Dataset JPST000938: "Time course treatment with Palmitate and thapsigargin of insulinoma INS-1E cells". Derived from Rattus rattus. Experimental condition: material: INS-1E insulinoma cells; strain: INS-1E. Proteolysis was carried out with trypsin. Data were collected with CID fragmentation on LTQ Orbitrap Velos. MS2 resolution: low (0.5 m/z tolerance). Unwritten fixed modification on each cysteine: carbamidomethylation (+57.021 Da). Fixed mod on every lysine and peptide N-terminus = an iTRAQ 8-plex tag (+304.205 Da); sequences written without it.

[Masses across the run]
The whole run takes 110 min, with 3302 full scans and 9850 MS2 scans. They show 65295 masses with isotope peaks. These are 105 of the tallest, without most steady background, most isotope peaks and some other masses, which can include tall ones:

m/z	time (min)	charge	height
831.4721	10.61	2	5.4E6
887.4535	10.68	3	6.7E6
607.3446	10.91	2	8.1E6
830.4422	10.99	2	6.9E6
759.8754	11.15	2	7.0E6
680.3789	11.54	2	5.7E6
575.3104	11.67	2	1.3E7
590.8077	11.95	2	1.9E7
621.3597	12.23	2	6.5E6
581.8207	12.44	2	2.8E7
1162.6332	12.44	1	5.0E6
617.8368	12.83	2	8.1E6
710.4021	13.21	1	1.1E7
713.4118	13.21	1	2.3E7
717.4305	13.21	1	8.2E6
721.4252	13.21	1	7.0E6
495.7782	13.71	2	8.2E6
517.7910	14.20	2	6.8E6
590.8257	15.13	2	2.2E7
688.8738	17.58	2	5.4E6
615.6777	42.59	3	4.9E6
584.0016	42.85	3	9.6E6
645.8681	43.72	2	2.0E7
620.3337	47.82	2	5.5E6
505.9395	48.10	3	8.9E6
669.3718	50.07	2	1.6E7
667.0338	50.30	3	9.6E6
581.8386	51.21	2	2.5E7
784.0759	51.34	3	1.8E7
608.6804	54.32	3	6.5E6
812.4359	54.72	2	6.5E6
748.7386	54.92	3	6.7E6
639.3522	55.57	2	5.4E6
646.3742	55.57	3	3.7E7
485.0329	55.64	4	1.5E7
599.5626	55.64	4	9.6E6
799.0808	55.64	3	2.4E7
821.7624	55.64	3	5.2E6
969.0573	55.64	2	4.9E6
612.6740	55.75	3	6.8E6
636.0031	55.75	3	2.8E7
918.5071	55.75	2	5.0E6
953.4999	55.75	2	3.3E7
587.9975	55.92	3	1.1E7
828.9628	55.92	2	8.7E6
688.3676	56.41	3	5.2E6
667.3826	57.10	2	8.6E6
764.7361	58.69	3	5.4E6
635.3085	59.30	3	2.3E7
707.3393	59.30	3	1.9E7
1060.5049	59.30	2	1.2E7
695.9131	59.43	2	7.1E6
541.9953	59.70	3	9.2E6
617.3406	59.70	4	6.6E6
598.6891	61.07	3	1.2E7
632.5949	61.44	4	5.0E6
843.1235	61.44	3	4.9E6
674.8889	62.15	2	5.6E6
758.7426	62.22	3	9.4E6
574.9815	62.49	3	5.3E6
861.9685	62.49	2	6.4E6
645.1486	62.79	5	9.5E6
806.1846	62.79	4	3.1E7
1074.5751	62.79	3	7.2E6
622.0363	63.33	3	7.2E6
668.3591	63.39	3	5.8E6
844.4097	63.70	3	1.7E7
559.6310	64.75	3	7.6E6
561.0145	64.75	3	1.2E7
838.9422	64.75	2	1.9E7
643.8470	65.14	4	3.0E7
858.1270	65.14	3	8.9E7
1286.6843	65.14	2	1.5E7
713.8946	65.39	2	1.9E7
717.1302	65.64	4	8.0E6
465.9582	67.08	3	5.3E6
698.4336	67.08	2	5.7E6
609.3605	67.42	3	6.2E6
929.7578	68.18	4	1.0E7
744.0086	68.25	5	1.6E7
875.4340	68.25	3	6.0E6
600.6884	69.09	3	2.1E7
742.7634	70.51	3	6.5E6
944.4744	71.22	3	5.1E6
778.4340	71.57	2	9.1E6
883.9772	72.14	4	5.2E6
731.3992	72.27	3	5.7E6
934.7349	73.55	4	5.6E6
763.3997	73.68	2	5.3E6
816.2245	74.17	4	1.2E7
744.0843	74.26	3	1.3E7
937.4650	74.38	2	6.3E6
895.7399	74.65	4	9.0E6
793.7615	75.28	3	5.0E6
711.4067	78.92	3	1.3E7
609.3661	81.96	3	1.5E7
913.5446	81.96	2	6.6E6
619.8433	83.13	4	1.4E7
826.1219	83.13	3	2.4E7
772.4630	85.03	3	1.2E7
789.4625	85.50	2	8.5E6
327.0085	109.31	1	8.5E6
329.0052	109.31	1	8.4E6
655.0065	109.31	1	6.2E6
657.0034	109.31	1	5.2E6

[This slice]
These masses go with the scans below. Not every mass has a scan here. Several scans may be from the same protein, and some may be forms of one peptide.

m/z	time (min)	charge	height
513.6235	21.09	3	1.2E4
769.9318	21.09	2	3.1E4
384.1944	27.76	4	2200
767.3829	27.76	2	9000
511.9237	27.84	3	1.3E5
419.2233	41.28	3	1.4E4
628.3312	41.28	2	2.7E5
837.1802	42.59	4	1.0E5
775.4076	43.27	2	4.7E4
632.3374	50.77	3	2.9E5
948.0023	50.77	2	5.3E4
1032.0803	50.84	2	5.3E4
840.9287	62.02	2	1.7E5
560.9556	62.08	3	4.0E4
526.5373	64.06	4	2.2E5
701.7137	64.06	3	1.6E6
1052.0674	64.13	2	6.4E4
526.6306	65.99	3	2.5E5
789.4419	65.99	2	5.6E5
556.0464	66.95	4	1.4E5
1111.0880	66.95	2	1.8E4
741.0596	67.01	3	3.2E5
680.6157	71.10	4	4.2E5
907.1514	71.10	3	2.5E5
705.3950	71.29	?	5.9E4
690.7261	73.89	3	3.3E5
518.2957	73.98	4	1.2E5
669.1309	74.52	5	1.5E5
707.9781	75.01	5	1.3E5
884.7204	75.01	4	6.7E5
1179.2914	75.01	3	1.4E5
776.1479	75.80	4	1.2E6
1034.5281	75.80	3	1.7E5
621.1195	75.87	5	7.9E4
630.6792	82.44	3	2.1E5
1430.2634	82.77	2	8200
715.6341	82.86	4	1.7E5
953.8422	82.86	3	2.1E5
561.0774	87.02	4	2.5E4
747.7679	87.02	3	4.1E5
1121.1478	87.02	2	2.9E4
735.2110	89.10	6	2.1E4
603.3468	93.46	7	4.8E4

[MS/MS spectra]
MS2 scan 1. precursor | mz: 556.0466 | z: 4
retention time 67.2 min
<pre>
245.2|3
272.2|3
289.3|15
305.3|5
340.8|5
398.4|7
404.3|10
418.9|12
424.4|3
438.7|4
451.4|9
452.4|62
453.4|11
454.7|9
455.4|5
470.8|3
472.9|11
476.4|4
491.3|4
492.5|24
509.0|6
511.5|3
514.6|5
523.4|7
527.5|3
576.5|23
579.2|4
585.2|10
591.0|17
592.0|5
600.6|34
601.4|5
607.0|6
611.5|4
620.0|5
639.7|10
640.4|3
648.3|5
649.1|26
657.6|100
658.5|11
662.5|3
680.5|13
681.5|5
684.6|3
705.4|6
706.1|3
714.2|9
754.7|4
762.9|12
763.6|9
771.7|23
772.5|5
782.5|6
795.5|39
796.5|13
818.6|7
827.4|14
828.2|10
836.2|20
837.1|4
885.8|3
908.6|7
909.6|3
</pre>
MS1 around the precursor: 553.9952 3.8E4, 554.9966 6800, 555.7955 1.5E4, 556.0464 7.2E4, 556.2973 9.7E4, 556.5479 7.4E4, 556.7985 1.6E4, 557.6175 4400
Labelled peaks: 272.2 is y2-NH3, 289.3 is y2, 404.3 is y3, 418.9 is y4++, 424.4 is a1, 452.4 is b1, 453.4 is b1 M+1, 492.5 is y5++, 576.5 is b7++, 591.0 is y12+++, 600.6 is y7++, 620.0 is b8++, 657.6 is y8++, 662.5 is b3-H2O, 680.5 is b3, 681.5 is b3 M+1, 714.2 is y9++, 771.7 is y10++, 795.5 is b4, 796.5 is b4 M+1, 818.6 is y4-H2O, 836.2 is y11++, 908.6 is b5
Suggested sequence: FVEDLNESFKDNR
Confidence in the match: very high, 99%
Source protein: Protein disulfide-isomerase TMX3 (Tmx3, M0R402, Rattus norvegicus)

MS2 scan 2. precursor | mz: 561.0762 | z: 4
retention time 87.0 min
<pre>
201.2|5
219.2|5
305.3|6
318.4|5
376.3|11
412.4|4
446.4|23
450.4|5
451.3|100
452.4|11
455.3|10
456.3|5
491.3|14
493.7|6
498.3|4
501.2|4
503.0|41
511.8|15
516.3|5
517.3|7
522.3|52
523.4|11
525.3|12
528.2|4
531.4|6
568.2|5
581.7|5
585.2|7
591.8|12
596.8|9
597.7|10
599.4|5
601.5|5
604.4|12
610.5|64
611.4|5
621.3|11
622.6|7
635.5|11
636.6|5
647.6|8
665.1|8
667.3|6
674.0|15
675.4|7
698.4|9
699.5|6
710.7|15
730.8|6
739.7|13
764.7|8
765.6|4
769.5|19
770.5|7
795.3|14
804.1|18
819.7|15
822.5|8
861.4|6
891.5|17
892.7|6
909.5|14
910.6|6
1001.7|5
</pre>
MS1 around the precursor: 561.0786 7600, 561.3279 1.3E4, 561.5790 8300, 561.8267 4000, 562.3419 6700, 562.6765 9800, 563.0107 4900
Labelled peaks: 318.4 is y3++, 376.3 is b1, 451.3 is y1, 452.4 is y1 M+1, 455.3 is b5++, 491.3 is b2, 511.8 is b6++, 522.3 is y2, 523.4 is y2 M+1, 525.3 is y7++, 596.8 is b8++, 604.4 is b3, 610.5 is y9++, 635.5 is y3, 636.6 is y3 M+1, 674.0 is b10-H2O++, 710.7 is y11++, 739.7 is b11++, 804.1 is b12++, 819.7 is y12++, 822.5 is b4, 891.5 is b5-H2O, 892.7 is b5-H2O M+1, 909.5 is b5, 910.6 is b5 M+1
Suggested sequence: ADIW[Dioxidation]SLGITAIELAK
Confidence in the match: high, 90%
Source protein: non-specific serine/threonine protein kinase (Stk25, A0A8I5ZQ80, Rattus norvegicus)

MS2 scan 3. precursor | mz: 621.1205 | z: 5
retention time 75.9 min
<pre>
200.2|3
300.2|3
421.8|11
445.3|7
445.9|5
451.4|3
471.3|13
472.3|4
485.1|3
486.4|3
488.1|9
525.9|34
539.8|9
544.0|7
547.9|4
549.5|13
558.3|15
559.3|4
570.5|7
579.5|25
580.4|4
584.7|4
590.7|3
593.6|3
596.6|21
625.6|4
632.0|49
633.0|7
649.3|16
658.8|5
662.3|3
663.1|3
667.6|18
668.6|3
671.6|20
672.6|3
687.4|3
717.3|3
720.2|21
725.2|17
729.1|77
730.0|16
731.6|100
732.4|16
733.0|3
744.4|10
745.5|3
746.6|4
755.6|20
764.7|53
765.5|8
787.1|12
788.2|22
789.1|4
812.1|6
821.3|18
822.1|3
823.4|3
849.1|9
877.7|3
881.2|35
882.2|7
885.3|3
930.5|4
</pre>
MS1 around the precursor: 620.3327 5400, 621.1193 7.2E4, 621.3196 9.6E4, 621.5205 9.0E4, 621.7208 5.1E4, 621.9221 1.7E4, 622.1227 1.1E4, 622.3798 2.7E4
Labelled peaks: 471.3 is y4, 472.3 is y4 M+1, 539.8 is b6++, 558.3 is y5, 559.3 is y5 M+1, 579.5 is y11++, 596.6 is b7++, 632.0 is b8++, 667.6 is b9++, 671.6 is y13++, 687.4 is y6, 729.1 is y14++, 731.6 is b10++, 744.4 is y7, 745.5 is y7 M+1, 755.6 is y15-H2O++, 764.7 is y15++, 787.1 is b19+++, 788.2 is b11++, 821.3 is y16++, 849.1 is b21+++, 881.2 is b13++, 930.5 is y9
Suggested sequence: CDRVDQLAAQLADLAARGEGESPQAR
Confidence in the match: very high, 99%
Source protein: Vinculin (Vcl, P85972, Rattus norvegicus)

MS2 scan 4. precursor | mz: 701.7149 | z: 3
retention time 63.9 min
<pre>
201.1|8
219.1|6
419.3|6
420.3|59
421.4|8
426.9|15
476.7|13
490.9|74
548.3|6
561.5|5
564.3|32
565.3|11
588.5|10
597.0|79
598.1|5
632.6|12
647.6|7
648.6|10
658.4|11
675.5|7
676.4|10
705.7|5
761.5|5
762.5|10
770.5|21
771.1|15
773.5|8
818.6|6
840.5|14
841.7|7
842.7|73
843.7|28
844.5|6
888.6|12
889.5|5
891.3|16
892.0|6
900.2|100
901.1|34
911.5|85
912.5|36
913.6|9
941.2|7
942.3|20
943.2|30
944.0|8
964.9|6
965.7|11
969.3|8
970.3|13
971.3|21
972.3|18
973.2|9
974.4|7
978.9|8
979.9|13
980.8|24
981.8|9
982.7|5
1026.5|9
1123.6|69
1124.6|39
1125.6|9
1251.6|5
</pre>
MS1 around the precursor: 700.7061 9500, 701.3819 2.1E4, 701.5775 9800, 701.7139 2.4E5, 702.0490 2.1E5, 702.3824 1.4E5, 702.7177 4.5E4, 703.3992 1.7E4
Labelled peaks: 420.3 is b1, 421.4 is b1 M+1, 426.9 is b2++, 490.9 is b3++, 564.3 is y4, 565.3 is y4 M+1, 597.0 is b5++, 632.6 is b6++, 675.5 is y5-H2O, 676.4 is y5-NH3, 761.5 is b8-H2O++, 770.5 is b8++, 840.5 is y6, 842.7 is y11++, 911.5 is y7, 912.5 is y7 M+1, 964.9 is b11++, 1026.5 is y8, 1123.6 is y9, 1124.6 is y9 M+1, 1251.6 is y10
Suggested sequence: DKQPDAFEFLER
Confidence in the match: very high, 99%
Source protein: CCAAT/enhancer-binding protein zeta (Cebpz, D3ZNU1, Rattus norvegicus)

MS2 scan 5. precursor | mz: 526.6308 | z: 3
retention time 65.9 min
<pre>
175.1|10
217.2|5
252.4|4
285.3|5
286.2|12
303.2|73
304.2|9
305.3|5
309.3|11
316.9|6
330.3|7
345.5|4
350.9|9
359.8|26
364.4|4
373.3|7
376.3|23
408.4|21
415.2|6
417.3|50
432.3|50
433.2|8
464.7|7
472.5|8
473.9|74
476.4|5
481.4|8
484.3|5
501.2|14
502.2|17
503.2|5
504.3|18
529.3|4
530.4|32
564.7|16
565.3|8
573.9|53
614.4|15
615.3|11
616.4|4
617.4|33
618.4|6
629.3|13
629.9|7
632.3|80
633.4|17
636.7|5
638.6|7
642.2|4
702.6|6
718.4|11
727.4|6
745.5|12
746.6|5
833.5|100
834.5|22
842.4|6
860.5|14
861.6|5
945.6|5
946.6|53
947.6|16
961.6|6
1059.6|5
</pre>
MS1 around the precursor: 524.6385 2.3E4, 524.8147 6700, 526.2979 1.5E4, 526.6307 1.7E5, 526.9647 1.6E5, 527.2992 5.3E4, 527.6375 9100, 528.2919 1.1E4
Labelled peaks: 175.1 is y1, 285.3 is y2-H2O, 286.2 is y2-NH3, 303.2 is y2, 309.3 is b3++, 316.9 is y5++, 359.8 is b4++, 364.4 is y6-H2O++, 373.3 is y6++, 376.3 is b1, 408.4 is b5-H2O++, 415.2 is y3-NH3, 417.3 is b5++, 432.3 is y3, 433.2 is y3 M+1, 473.9 is b6++, 476.4 is a2, 481.4 is y8++, 501.2 is y4-H2O, 502.2 is y4-NH3, 503.2 is y4-NH3 M+1, 504.3 is b2, 530.4 is b7++, 573.9 is b8++, 614.4 is y5-H2O, 617.4 is b3, 618.4 is b3 M+1, 629.3 is b9-H2O++, 632.3 is y5, 633.4 is y5 M+1, 638.6 is b9++, 702.6 is b10++, 718.4 is b4, 727.4 is y6-H2O, 745.5 is y6, 746.6 is y6 M+1, 833.5 is b5, 834.5 is b5 M+1, 842.4 is y7-H2O, 860.5 is y7, 861.6 is y7 M+1, 946.6 is b6, 947.6 is b6 M+1, 961.6 is y8, 1059.6 is b7
Suggested sequence: AQLTDLLSEQR
Confidence in the match: very high, 99%
Source protein: Rab GTPase-binding effector protein 2 (Rabep2, Q62835, Rattus norvegicus)

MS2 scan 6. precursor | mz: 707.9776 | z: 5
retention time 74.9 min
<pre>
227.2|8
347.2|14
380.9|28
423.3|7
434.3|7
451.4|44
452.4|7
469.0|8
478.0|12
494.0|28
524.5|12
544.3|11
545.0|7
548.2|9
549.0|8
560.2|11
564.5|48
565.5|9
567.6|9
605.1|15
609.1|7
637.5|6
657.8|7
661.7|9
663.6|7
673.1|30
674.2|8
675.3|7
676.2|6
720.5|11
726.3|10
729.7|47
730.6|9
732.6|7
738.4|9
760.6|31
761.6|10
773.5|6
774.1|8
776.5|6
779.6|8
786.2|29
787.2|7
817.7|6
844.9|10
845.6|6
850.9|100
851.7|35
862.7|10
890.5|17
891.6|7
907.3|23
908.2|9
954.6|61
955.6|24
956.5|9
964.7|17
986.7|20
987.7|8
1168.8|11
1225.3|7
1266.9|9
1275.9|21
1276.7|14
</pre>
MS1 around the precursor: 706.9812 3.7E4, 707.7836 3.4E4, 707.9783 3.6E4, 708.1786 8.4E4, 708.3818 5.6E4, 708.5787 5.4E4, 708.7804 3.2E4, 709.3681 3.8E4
Labelled peaks: 380.9 is y4++, 434.3 is y1-NH3, 451.4 is y1, 452.4 is y1 M+1, 494.0 is y6++, 544.3 is b6++ or y7++, 564.5 is y2, 565.5 is y2 M+1, 609.1 is b7++, 663.6 is y3, 673.1 is b8++, 729.7 is b9++, 760.6 is y4, 761.6 is y4 M+1, 786.2 is b10++, 850.9 is b11++, 862.7 is y12++, 907.3 is b12++, 964.7 is b13++, 986.7 is y6, 987.7 is y6 M+1, 1168.8 is b16++, 1266.9 is b18-H2O++, 1275.9 is b18++
Suggested sequence: QHFIQEEQILEIDCTM[Oxidation]LTPEPVLK
Confidence in the match: very high, 99%
Source protein: Glycine--tRNA ligase (Gars1, Q5I0G4, Rattus norvegicus)

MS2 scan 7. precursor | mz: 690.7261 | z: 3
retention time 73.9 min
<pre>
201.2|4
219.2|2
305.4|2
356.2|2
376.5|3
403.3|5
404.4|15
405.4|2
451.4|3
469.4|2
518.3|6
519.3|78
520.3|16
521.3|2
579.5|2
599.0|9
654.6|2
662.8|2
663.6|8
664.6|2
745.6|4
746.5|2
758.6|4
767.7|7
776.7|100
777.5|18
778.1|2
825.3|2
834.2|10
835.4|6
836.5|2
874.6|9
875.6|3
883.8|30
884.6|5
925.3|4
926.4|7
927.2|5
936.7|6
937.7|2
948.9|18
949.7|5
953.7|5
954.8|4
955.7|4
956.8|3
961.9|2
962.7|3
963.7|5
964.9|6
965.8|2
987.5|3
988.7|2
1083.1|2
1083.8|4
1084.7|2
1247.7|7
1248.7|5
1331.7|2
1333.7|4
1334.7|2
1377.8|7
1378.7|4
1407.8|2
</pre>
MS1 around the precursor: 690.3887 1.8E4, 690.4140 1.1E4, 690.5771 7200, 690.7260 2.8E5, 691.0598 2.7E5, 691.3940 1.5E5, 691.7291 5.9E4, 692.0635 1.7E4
Labelled peaks: 376.5 is a1, 403.3 is y3, 404.4 is b1, 405.4 is b1 M+1, 518.3 is y10+++, 519.3 is b2, 520.3 is b2 M+1, 599.0 is y7++, 663.6 is y8++, 745.6 is b4, 746.5 is b4 M+1, 776.7 is y10++, 834.2 is y11++, 874.6 is b5, 875.6 is b5 M+1, 936.7 is y5, 937.7 is y5 M+1, 948.9 is b11++, 987.5 is b6, 1083.8 is y6, 1084.7 is y6 M+1
Suggested sequence: VDPEELFTKLDR
Confidence in the match: very high, 99%
Source protein: non-specific serine/threonine protein kinase (Stk25, A0A8I5ZQ80, Rattus norvegicus)

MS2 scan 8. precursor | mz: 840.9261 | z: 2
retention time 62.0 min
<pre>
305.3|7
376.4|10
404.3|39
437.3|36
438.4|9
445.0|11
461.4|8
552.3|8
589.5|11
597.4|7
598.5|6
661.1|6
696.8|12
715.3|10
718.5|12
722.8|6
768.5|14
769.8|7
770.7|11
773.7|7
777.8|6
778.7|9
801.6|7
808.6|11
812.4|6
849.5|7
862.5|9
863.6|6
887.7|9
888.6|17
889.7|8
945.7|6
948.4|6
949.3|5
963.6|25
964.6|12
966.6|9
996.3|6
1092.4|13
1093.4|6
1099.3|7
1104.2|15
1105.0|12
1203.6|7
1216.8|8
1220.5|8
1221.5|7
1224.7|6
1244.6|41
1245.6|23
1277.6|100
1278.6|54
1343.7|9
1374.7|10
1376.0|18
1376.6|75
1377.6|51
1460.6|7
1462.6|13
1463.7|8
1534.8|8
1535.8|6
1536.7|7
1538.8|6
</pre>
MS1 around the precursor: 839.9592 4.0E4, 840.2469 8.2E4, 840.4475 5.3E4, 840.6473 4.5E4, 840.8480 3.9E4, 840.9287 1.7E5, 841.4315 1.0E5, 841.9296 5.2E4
Labelled peaks: 376.4 is a1, 404.3 is b1, 437.3 is y3, 438.4 is y3 M+1, 461.4 is b2, 552.3 is y4, 589.5 is b3, 715.3 is y5, 718.5 is b4, 801.6 is b5-H2O, 862.5 is y6, 863.6 is y6 M+1, 948.4 is b6-H2O, 963.6 is y7, 964.6 is y7 M+1, 966.6 is b6, 1092.4 is y8, 1093.4 is y8 M+1, 1203.6 is y9-NH3, 1216.8 is a8, 1220.5 is y9, 1221.5 is y9 M+1, 1244.6 is b8, 1245.6 is b8 M+1, 1277.6 is y10, 1278.6 is y10 M+1, 1343.7 is b9
Suggested sequence: VGQETFYDVYR
Confidence in the match: very high, 99%
Source protein: Ubiquinol-cytochrome c reductase complex assembly factor 5 (Uqcc5, A0A8I5ZY67, Rattus norvegicus)

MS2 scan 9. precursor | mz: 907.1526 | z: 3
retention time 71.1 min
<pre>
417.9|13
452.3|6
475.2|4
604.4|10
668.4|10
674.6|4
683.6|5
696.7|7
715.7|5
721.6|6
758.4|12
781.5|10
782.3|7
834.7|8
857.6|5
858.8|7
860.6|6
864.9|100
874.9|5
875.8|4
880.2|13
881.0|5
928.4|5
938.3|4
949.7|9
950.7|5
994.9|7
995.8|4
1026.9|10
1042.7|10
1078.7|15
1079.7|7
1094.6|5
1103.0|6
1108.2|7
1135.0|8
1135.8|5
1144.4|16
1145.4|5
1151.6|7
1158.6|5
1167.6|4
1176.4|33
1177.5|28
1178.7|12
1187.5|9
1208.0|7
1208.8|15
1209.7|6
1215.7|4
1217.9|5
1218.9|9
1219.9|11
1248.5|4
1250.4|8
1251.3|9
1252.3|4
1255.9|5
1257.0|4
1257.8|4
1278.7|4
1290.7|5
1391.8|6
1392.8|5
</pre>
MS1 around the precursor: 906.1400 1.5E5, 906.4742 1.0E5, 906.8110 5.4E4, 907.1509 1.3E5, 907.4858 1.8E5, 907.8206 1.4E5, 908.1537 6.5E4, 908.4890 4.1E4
Labelled peaks: 417.9 is y4++, 452.3 is b1, 668.4 is b3, 696.7 is y9++, 721.6 is y3, 781.5 is b4 or y11++, 834.7 is y4, 928.4 is b5, 949.7 is y5, 950.7 is y5 M+1, 1026.9 is y15++, 1078.7 is y6, 1079.7 is y6 M+1, 1158.6 is b7, 1215.7 is b8, 1391.8 is y9, 1392.8 is y9 M+1
Suggested sequence: M[Oxidation]TDIM[Oxidation]TEGITIVEDINKR
Confidence in the match: very high, 99%
Source protein: Isoform 2 of Syntaxin-binding protein 1 (Stxbp1, P61765-2, Rattus norvegicus) (or a close relative)

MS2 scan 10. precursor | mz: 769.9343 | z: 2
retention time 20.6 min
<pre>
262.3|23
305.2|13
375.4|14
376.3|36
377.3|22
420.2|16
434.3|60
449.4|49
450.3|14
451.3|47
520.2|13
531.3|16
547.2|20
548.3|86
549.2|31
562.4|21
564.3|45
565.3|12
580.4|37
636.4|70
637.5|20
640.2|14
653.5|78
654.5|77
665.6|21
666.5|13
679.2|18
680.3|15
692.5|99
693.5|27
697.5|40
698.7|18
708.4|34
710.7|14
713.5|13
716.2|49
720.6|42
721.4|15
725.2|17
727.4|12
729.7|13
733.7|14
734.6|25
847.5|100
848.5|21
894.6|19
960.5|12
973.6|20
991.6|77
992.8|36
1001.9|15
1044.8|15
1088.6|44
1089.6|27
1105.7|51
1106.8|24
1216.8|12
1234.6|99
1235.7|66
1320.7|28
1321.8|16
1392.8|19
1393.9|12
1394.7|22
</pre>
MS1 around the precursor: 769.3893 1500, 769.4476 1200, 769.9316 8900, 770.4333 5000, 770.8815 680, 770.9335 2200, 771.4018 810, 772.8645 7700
Labelled peaks: 434.3 is b1, 451.3 is y1, 520.2 is a2, 531.3 is b2-NH3, 548.3 is b2, 549.2 is b2 M+1, 562.4 is y2-NH3, 692.5 is y3, 693.5 is y3 M+1, 847.5 is b5, 848.5 is b5 M+1, 894.6 is y5, 960.5 is b6, 973.6 is y6-H2O, 991.6 is y6, 992.8 is y6 M+1, 1088.6 is b7, 1089.6 is b7 M+1, 1105.7 is y7, 1106.8 is y7 M+1
Suggested sequence: ENPSDLQK
Confidence in the match: high, 90%
Source protein: MIA SH3 domain ER export factor 3 (Mia3, A0ABK0LMS4, Rattus norvegicus)

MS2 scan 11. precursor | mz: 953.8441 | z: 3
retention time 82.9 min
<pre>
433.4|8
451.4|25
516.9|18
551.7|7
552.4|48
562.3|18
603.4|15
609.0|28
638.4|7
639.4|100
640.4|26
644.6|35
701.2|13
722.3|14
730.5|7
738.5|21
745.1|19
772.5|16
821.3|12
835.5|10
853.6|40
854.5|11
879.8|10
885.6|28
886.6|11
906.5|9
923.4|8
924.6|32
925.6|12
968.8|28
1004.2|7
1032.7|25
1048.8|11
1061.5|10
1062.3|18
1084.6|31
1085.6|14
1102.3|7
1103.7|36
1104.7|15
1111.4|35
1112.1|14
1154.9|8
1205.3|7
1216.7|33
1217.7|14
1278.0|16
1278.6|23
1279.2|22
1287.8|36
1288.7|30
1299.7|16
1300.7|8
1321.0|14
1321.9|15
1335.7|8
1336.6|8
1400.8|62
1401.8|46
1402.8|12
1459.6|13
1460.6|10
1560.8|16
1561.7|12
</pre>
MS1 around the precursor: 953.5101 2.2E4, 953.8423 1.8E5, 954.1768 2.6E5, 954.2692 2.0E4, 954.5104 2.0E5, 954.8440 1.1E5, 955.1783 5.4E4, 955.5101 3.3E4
Labelled peaks: 451.4 is y1, 552.4 is y2, 562.3 is b2, 639.4 is y3, 640.4 is y3 M+1, 644.6 is b9++, 701.2 is b10++, 730.5 is y10++, 738.5 is y4, 772.5 is b4, 835.5 is y5-H2O, 853.6 is y5, 854.5 is y5 M+1, 885.6 is b5, 886.6 is b5 M+1, 924.6 is y6, 925.6 is y6 M+1, 968.8 is b14++, 1004.2 is b15++, 1032.7 is b6, 1061.5 is b16++, 1084.6 is y7, 1085.6 is y7 M+1, 1102.3 is b17-H2O++, 1103.7 is b7, 1104.7 is b7 M+1, 1111.4 is b17++, 1154.9 is b18++, 1216.7 is b8, 1217.7 is b8 M+1, 1287.8 is b9, 1288.7 is b9 M+1, 1299.7 is y9, 1300.7 is y9 M+1, 1400.8 is b10, 1401.8 is b10 M+1, 1459.6 is y10, 1460.6 is y10 M+1, 1560.8 is b11, 1561.7 is b11 M+1
Suggested sequence: QEPLLFALAICSQCADVSTK
Confidence in the match: very high, 99%
Source protein: Ro60, Y RNA binding protein (Ro60, A0ABK0LK12, Rattus norvegicus)

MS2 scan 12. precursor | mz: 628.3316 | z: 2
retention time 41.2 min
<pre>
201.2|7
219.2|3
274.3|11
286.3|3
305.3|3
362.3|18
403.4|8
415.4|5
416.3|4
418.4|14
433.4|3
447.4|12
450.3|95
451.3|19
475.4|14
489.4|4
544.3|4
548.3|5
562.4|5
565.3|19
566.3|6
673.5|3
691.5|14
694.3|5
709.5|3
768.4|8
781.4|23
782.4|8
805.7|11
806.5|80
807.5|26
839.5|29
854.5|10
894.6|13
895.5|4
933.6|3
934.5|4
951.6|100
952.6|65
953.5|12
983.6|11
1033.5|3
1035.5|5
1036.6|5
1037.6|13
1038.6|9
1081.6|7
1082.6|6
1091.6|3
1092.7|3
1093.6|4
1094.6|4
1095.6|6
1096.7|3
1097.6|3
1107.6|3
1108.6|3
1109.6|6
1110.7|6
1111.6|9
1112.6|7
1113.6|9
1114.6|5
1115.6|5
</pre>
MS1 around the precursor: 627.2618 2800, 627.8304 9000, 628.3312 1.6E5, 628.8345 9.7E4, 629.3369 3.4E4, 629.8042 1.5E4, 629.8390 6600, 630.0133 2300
Labelled peaks: 274.3 is y4-H2O++, 286.3 is y2-NH3, 362.3 is b1, 433.4 is y3-NH3, 447.4 is a2, 450.3 is y3, 451.3 is y3 M+1, 475.4 is b2, 548.3 is y4-NH3, 562.4 is b3, 565.3 is y4, 566.3 is y4 M+1, 673.5 is b4-H2O, 691.5 is b4, 694.3 is y5, 781.4 is y6, 782.4 is y6 M+1, 806.5 is b5, 807.5 is b5 M+1, 894.6 is y7, 895.5 is y7 M+1, 1081.6 is b7, 1082.6 is b7 M+1
Suggested sequence: GLSEDFQR
Confidence in the match: very high, 99%
Source protein: Neurochondrin (Ncdn, O35095, Rattus norvegicus)

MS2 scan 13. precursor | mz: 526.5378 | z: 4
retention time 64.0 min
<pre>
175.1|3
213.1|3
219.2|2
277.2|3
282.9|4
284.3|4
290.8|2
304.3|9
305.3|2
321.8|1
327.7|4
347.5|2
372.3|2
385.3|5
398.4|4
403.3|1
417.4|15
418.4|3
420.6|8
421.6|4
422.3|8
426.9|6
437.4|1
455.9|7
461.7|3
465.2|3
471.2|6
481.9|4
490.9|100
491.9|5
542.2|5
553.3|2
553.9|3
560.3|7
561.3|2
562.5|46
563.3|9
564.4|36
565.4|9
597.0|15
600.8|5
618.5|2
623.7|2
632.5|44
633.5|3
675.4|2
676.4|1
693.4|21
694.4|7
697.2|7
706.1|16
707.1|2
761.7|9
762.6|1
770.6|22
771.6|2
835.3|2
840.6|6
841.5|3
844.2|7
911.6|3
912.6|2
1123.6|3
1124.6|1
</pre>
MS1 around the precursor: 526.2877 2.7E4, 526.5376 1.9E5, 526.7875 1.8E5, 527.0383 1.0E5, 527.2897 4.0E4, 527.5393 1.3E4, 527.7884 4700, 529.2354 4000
Same neutral mass as scan 4, at another charge and at about the same time. Shared peaks include scan 4's b3++, b5++, b6++, b8++, y4, y6, y7 and y9.
Labelled peaks: 175.1 is y1, 282.9 is y4++, 304.3 is y2, 417.4 is y3, 418.4 is y3 M+1, 426.9 is b2++, 490.9 is b3++, 562.5 is y9++, 564.4 is y4, 565.4 is y4 M+1, 597.0 is b5++, 632.5 is b6++, 693.4 is y5, 694.4 is y5 M+1, 706.1 is b7++, 761.7 is b8-H2O++, 770.6 is b8++, 840.6 is y6, 841.5 is y6 M+1, 844.2 is b9++, 911.6 is y7, 912.6 is y7 M+1, 1123.6 is y9, 1124.6 is y9 M+1
Suggested sequence: DKQPDAFEFLER
Confidence in the match: very high, 99%
Source protein: CCAAT/enhancer-binding protein zeta (Cebpz, D3ZNU1, Rattus norvegicus)

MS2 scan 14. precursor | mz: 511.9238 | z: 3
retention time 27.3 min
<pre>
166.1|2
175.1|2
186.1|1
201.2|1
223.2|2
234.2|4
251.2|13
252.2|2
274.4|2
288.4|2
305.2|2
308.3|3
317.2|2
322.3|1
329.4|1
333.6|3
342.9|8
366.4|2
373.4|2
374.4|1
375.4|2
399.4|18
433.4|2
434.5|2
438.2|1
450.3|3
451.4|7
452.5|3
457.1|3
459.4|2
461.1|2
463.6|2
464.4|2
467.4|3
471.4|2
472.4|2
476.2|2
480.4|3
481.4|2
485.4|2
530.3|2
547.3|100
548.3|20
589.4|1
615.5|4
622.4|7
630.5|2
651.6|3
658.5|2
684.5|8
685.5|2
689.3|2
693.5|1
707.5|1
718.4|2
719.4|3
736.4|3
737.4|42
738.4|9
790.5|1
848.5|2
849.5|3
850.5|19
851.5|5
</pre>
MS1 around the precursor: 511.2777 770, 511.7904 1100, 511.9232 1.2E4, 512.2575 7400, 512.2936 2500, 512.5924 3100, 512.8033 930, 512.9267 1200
Labelled peaks: 342.9 is y5++, 399.4 is y6++, 450.3 is y3, 485.4 is b6-H2O++, 547.3 is y4, 548.3 is y4 M+1, 622.4 is b3, 684.5 is y5, 685.5 is y5 M+1, 719.4 is b4-H2O, 737.4 is b4, 738.4 is b4 M+1, 850.5 is b5, 851.5 is b5 M+1
Suggested sequence: SDDDIHPQFR
Confidence in the match: very high, 99%
Source protein: Protein N-terminal glutamine amidohydrolase (Ntaq1, Q5BJV9, Rattus norvegicus)

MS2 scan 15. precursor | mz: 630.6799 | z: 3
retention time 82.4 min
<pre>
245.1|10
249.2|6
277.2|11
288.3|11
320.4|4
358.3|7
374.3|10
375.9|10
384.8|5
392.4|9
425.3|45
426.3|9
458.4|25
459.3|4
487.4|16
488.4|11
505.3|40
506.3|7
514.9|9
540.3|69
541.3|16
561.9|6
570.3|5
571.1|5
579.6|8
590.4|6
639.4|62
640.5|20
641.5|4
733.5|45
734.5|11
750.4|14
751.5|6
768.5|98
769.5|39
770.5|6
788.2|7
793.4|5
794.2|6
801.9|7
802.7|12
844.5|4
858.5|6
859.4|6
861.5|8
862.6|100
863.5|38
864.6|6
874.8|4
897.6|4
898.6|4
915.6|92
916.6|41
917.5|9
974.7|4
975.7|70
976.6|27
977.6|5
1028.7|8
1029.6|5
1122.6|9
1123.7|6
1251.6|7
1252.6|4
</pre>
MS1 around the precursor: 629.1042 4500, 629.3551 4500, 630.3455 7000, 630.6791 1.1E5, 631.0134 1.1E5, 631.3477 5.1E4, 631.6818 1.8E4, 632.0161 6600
Labelled peaks: 288.3 is y2, 320.4 is y5++, 375.9 is y6-H2O++, 384.8 is y6++, 392.4 is b1, 425.3 is y3, 426.3 is y3 M+1, 458.4 is y7++, 487.4 is b2-H2O, 505.3 is b2, 506.3 is b2 M+1, 514.9 is y8++, 540.3 is y4, 541.3 is y4 M+1, 561.9 is b7++, 579.6 is y9++, 590.4 is a3, 639.4 is y5, 640.5 is y5 M+1, 733.5 is b4 or b10++, 768.5 is y6, 769.5 is y6 M+1, 801.9 is b11++, 844.5 is b5-H2O, 858.5 is b12++, 862.6 is b5, 863.5 is b5 M+1, 915.6 is y7, 916.6 is y7 M+1, 975.7 is b6, 976.6 is b6 M+1, 1028.7 is y8, 1029.6 is y8 M+1, 1122.6 is b7, 1123.7 is b7 M+1, 1251.6 is b8, 1252.6 is b8 M+1
Suggested sequence: SLLDELFEVDHIR
Confidence in the match: very high, 99%
Source protein: O-acyltransferase (Soat1, A6ID11, Rattus norvegicus)

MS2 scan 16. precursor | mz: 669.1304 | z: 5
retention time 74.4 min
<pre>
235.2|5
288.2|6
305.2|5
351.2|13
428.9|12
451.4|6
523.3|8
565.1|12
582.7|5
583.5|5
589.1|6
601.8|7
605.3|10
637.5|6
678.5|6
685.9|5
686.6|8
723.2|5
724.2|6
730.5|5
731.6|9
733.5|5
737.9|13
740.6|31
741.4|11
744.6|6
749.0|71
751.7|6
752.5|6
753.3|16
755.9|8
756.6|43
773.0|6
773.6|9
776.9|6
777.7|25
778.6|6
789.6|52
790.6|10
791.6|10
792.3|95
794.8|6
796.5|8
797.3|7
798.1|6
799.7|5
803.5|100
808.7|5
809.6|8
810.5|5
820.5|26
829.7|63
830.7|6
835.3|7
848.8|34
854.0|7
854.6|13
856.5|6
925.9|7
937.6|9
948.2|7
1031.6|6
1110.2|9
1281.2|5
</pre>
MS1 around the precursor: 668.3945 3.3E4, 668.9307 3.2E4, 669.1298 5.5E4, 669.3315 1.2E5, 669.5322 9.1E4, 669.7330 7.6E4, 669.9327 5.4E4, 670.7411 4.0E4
Labelled peaks: no ion series assigned
Suggested sequence: none found

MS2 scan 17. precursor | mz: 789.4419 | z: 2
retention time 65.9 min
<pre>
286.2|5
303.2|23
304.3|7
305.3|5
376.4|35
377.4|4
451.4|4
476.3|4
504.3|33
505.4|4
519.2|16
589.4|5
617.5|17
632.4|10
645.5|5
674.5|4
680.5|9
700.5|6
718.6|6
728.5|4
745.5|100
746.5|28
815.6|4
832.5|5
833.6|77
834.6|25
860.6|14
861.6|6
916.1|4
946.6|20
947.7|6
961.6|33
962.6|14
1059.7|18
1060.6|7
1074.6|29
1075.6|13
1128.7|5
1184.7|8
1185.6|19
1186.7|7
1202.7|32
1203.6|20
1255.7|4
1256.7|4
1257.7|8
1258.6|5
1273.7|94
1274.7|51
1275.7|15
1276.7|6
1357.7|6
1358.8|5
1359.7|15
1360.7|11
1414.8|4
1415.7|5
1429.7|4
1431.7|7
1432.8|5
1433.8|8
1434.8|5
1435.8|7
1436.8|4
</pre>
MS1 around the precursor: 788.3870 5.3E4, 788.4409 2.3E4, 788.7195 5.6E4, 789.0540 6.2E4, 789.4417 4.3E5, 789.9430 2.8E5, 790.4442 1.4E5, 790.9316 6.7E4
Same neutral mass as scan 5, at another charge and at about the same time. The peaks in common include that scan's b5, b6, b7, y2, y5, y6, y7 and y8.
Labelled peaks: 286.2 is y2-NH3, 303.2 is y2, 376.4 is b1, 377.4 is b1 M+1, 476.3 is a2, 504.3 is b2, 505.4 is b2 M+1, 519.2 is y4, 589.4 is a3, 617.5 is b3, 632.4 is y5, 700.5 is b4-H2O, 718.6 is b4, 728.5 is y6-NH3, 745.5 is y6, 746.5 is y6 M+1, 815.6 is b5-H2O, 833.6 is b5, 834.6 is b5 M+1, 860.6 is y7, 861.6 is y7 M+1, 946.6 is b6, 947.7 is b6 M+1, 961.6 is y8, 962.6 is y8 M+1, 1059.7 is b7, 1060.6 is b7 M+1, 1074.6 is y9, 1075.6 is y9 M+1, 1128.7 is b8-H2O, 1184.7 is y10-H2O, 1185.6 is y10-NH3, 1186.7 is y10-NH3 M+1, 1202.7 is y10, 1203.6 is y10 M+1, 1257.7 is b9-H2O, 1258.6 is b9-H2O M+1
Suggested sequence: AQLTDLLSEQR
Confidence in the match: very high, 99%
Source protein: Rab GTPase-binding effector protein 2 (Rabep2, Q62835, Rattus norvegicus)

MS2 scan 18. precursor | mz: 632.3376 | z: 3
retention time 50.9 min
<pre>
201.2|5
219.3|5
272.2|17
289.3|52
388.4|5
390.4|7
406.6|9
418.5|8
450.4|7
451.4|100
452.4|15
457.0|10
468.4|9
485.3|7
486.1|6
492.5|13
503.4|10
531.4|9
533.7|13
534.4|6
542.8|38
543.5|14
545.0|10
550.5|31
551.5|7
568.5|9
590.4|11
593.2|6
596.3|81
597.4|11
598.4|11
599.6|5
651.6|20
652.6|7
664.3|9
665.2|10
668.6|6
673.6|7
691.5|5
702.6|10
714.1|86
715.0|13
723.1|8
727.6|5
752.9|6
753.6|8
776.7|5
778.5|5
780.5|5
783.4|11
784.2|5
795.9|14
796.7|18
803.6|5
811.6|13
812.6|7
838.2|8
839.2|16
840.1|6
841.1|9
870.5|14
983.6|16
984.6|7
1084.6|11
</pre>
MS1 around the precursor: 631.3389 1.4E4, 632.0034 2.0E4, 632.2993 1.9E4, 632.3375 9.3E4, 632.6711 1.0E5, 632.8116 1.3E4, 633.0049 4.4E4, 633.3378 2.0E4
Labelled peaks: 406.6 is y4++, 451.4 is y1, 452.4 is y1 M+1, 457.0 is y5++, 468.4 is b1, 492.5 is b6++, 542.8 is b7++, 550.5 is y2, 651.6 is y3, 652.6 is y3 M+1, 664.3 is y9++ or b9-H2O++, 673.6 is b9++, 714.1 is b10-H2O++ or y10++, 723.1 is b10++, 811.6 is y4, 812.6 is y4 M+1, 870.5 is b5, 983.6 is b6, 984.6 is b6 M+1, 1084.6 is b7
Suggested sequence: YTGEDLTCTVK
Confidence in the match: very high, 99%
Source protein: Fibronectin type III domain containing 3B (Fndc3b, A0ABK0LL52, Rattus norvegicus)

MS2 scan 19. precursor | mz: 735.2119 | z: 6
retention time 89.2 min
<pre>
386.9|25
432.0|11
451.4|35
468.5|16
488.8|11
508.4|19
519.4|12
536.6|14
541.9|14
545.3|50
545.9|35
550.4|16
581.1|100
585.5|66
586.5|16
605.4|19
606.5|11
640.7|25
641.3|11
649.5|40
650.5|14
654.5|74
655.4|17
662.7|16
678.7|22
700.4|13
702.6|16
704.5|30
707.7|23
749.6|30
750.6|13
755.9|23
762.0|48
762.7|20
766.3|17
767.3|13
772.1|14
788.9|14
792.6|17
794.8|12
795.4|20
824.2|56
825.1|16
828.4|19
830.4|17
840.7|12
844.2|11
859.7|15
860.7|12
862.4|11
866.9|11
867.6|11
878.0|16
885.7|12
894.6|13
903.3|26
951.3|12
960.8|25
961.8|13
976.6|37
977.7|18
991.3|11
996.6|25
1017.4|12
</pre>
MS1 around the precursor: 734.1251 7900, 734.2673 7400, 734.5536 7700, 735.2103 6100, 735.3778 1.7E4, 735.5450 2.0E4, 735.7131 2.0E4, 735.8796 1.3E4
Labelled peaks: 451.4 is y1, 519.4 is b2, 581.1 is b8++, 585.5 is y7++, 649.5 is y8++, 749.6 is b4, 750.6 is b4 M+1, 762.0 is y17+++, 824.2 is y11++, 976.6 is b6, 977.7 is b6 M+1
Suggested sequence: TLTEINIAFLPYESQVYSLDSADSFQSFYSPHK
Confidence in the match: very high, 99%
Source protein: Isoform 2 of Syntaxin-binding protein 1 (Stxbp1, P61765-2, Rattus norvegicus) (or a close relative)

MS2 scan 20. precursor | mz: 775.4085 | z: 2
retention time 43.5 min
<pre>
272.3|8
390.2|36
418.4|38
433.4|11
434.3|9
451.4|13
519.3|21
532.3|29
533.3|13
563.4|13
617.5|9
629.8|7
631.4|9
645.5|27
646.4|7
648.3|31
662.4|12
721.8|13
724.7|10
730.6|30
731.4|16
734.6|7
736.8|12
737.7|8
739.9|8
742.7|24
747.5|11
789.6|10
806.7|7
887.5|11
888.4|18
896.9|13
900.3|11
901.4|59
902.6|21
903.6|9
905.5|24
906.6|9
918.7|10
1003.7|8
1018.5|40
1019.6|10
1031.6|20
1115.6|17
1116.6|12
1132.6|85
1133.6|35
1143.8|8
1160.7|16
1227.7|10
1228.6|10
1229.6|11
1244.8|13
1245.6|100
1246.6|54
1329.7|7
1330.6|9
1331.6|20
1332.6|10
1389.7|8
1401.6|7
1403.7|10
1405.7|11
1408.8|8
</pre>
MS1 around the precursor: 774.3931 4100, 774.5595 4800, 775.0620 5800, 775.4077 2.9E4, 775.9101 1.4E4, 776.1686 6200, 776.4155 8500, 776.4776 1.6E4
Labelled peaks: 390.2 is y4, 418.4 is b1, 519.3 is y5, 532.3 is b2, 533.3 is b2 M+1, 617.5 is a3, 645.5 is b3, 646.4 is b3 M+1, 648.3 is y6, 887.5 is y8-H2O, 888.4 is y8-NH3, 902.6 is b5, 903.6 is b5 M+1, 905.5 is y8, 906.6 is y8 M+1, 1003.7 is a6, 1018.5 is y9, 1019.6 is y9 M+1, 1031.6 is b6, 1132.6 is y10, 1133.6 is y10 M+1, 1143.8 is b7-NH3, 1160.7 is b7
Suggested sequence: LNLQEEEGSAR
Confidence in the match: very high, 99%
Source protein: Ankyrin-3 (Ank3, O70511, Rattus norvegicus)

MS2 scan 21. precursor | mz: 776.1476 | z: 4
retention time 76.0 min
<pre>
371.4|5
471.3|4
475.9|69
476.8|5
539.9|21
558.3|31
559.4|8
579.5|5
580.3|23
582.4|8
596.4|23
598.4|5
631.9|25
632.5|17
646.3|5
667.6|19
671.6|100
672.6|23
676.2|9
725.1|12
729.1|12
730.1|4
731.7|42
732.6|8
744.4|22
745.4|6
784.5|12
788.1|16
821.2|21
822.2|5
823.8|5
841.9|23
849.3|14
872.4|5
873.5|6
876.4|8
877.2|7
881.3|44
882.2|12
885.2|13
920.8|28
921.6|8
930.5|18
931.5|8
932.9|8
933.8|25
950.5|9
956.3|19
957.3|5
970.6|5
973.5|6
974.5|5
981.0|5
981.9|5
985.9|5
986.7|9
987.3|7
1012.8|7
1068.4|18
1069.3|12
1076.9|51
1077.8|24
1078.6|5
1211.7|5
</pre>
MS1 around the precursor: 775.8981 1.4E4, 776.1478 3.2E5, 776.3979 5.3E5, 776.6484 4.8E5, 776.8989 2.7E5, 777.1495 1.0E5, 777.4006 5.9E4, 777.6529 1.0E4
The same neutral mass as scan 3, at another charge and at about the same time. Shared peaks include scan 3's y4, y5, y7, y9, y11++, y13++, y14++ and y16++.
Labelled peaks: 471.3 is y4, 475.9 is b5++, 539.9 is b6++, 558.3 is y5, 559.4 is y5 M+1, 579.5 is y11++, 580.3 is b2, 596.4 is b7++, 631.9 is b8++ or y19-H2O+++, 667.6 is b9++, 671.6 is y13++, 725.1 is b17+++, 729.1 is y14++, 731.7 is b10++, 744.4 is y7, 745.4 is y7 M+1, 788.1 is b11++, 821.2 is y16++, 873.5 is y8, 881.3 is b13++, 885.2 is y17++, 920.8 is y18++, 930.5 is y9, 931.5 is y9 M+1, 950.5 is b5, 956.3 is y19++, 1012.8 is y20++, 1076.9 is y21++, 1211.7 is y12-NH3
Suggested sequence: CDRVDQLAAQLADLAARGEGESPQAR
Confidence in the match: very high, 99%
Source protein: Vinculin (Vcl, P85972, Rattus norvegicus)

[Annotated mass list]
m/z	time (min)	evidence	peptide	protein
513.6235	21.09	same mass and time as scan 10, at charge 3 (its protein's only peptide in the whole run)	ENPSDLQK	Mia3 (rests on one peptide)
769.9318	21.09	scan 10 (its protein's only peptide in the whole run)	ENPSDLQK	Mia3 (rests on one peptide)
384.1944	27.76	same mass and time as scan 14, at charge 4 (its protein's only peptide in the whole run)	SDDDIHPQFR	Ntaq1 (rests on one peptide)
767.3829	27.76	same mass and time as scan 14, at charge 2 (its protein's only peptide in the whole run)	SDDDIHPQFR	Ntaq1 (rests on one peptide)
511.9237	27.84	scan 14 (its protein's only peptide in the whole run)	SDDDIHPQFR	Ntaq1 (rests on one peptide)
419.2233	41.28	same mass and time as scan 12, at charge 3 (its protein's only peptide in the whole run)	GLSEDFQR	Ncdn (rests on one peptide)
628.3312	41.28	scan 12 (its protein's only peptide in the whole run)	GLSEDFQR	Ncdn (rests on one peptide)
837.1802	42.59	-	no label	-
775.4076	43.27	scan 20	LNLQEEEGSAR	Ank3
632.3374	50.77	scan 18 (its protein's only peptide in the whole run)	YTGEDLTCTVK	Fndc3b (rests on one peptide)
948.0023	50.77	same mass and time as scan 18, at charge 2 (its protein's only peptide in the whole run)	YTGEDLTCTVK	Fndc3b (rests on one peptide)
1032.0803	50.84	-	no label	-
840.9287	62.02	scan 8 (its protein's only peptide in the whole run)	VGQETFYDVYR	Uqcc5 (rests on one peptide)
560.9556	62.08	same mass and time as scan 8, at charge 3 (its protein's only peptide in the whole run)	VGQETFYDVYR	Uqcc5 (rests on one peptide)
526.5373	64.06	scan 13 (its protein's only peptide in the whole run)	DKQPDAFEFLER	Cebpz (rests on one peptide)
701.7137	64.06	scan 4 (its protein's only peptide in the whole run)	DKQPDAFEFLER	Cebpz (rests on one peptide)
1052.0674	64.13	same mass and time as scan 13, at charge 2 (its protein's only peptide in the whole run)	DKQPDAFEFLER	Cebpz (rests on one peptide)
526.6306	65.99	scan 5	AQLTDLLSEQR	Rabep2
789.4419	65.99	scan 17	AQLTDLLSEQR	Rabep2
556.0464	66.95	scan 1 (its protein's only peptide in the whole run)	FVEDLNESFKDNR	Tmx3 (rests on one peptide)
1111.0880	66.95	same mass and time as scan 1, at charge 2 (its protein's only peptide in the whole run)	FVEDLNESFKDNR	Tmx3 (rests on one peptide)
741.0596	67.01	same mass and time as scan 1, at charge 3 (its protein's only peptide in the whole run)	FVEDLNESFKDNR	Tmx3 (rests on one peptide)
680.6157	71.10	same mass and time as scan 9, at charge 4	M[Oxidation]TDIM[Oxidation]TEGITIVEDINKR	Stxbp1 (or a close relative)
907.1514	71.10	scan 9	M[Oxidation]TDIM[Oxidation]TEGITIVEDINKR	Stxbp1 (or a close relative)
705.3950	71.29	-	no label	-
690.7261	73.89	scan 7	VDPEELFTKLDR	Stk25
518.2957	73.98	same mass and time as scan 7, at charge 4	VDPEELFTKLDR	Stk25
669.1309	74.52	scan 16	no label	-
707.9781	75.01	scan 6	QHFIQEEQILEIDCTM[Oxidation]LTPEPVLK	Gars1
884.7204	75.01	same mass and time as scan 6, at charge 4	QHFIQEEQILEIDCTM[Oxidation]LTPEPVLK	Gars1
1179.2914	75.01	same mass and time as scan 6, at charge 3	QHFIQEEQILEIDCTM[Oxidation]LTPEPVLK	Gars1
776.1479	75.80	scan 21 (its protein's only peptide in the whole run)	CDRVDQLAAQLADLAARGEGESPQAR	Vcl (rests on one peptide)
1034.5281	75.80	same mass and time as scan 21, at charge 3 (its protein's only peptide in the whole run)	CDRVDQLAAQLADLAARGEGESPQAR	Vcl (rests on one peptide)
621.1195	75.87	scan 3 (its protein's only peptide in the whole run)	CDRVDQLAAQLADLAARGEGESPQAR	Vcl (rests on one peptide)
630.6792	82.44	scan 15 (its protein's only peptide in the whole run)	SLLDELFEVDHIR	Soat1 (rests on one peptide)
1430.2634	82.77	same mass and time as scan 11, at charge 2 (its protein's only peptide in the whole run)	QEPLLFALAICSQCADVSTK	Ro60 (rests on one peptide)
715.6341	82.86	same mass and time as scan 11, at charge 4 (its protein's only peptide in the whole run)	QEPLLFALAICSQCADVSTK	Ro60 (rests on one peptide)
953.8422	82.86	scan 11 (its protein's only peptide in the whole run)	QEPLLFALAICSQCADVSTK	Ro60 (rests on one peptide)
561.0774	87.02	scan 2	ADIW[Dioxidation]SLGITAIELAK	Stk25
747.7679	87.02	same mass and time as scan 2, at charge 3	ADIW[Dioxidation]SLGITAIELAK	Stk25
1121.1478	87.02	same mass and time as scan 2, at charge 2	ADIW[Dioxidation]SLGITAIELAK	Stk25
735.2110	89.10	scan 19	TLTEINIAFLPYESQVYSLDSADSFQSFYSPHK	Stxbp1 (or a close relative)
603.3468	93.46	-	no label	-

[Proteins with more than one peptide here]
- Scans 2 and 7: 2 peptides of non-specific serine/threonine protein kinase (Stk25, A0A8I5ZQ80, Rattus norvegicus). These scans cover residues 35-46 and 208-222 of its 438 residues.
- Scans 9 and 19: 2 peptides of Isoform 2 of Syntaxin-binding protein 1 (Stxbp1, P61765-2, Rattus norvegicus). These scans cover residues 47-64 and 129-161 of its 603 residues. Each could also come from a close relative.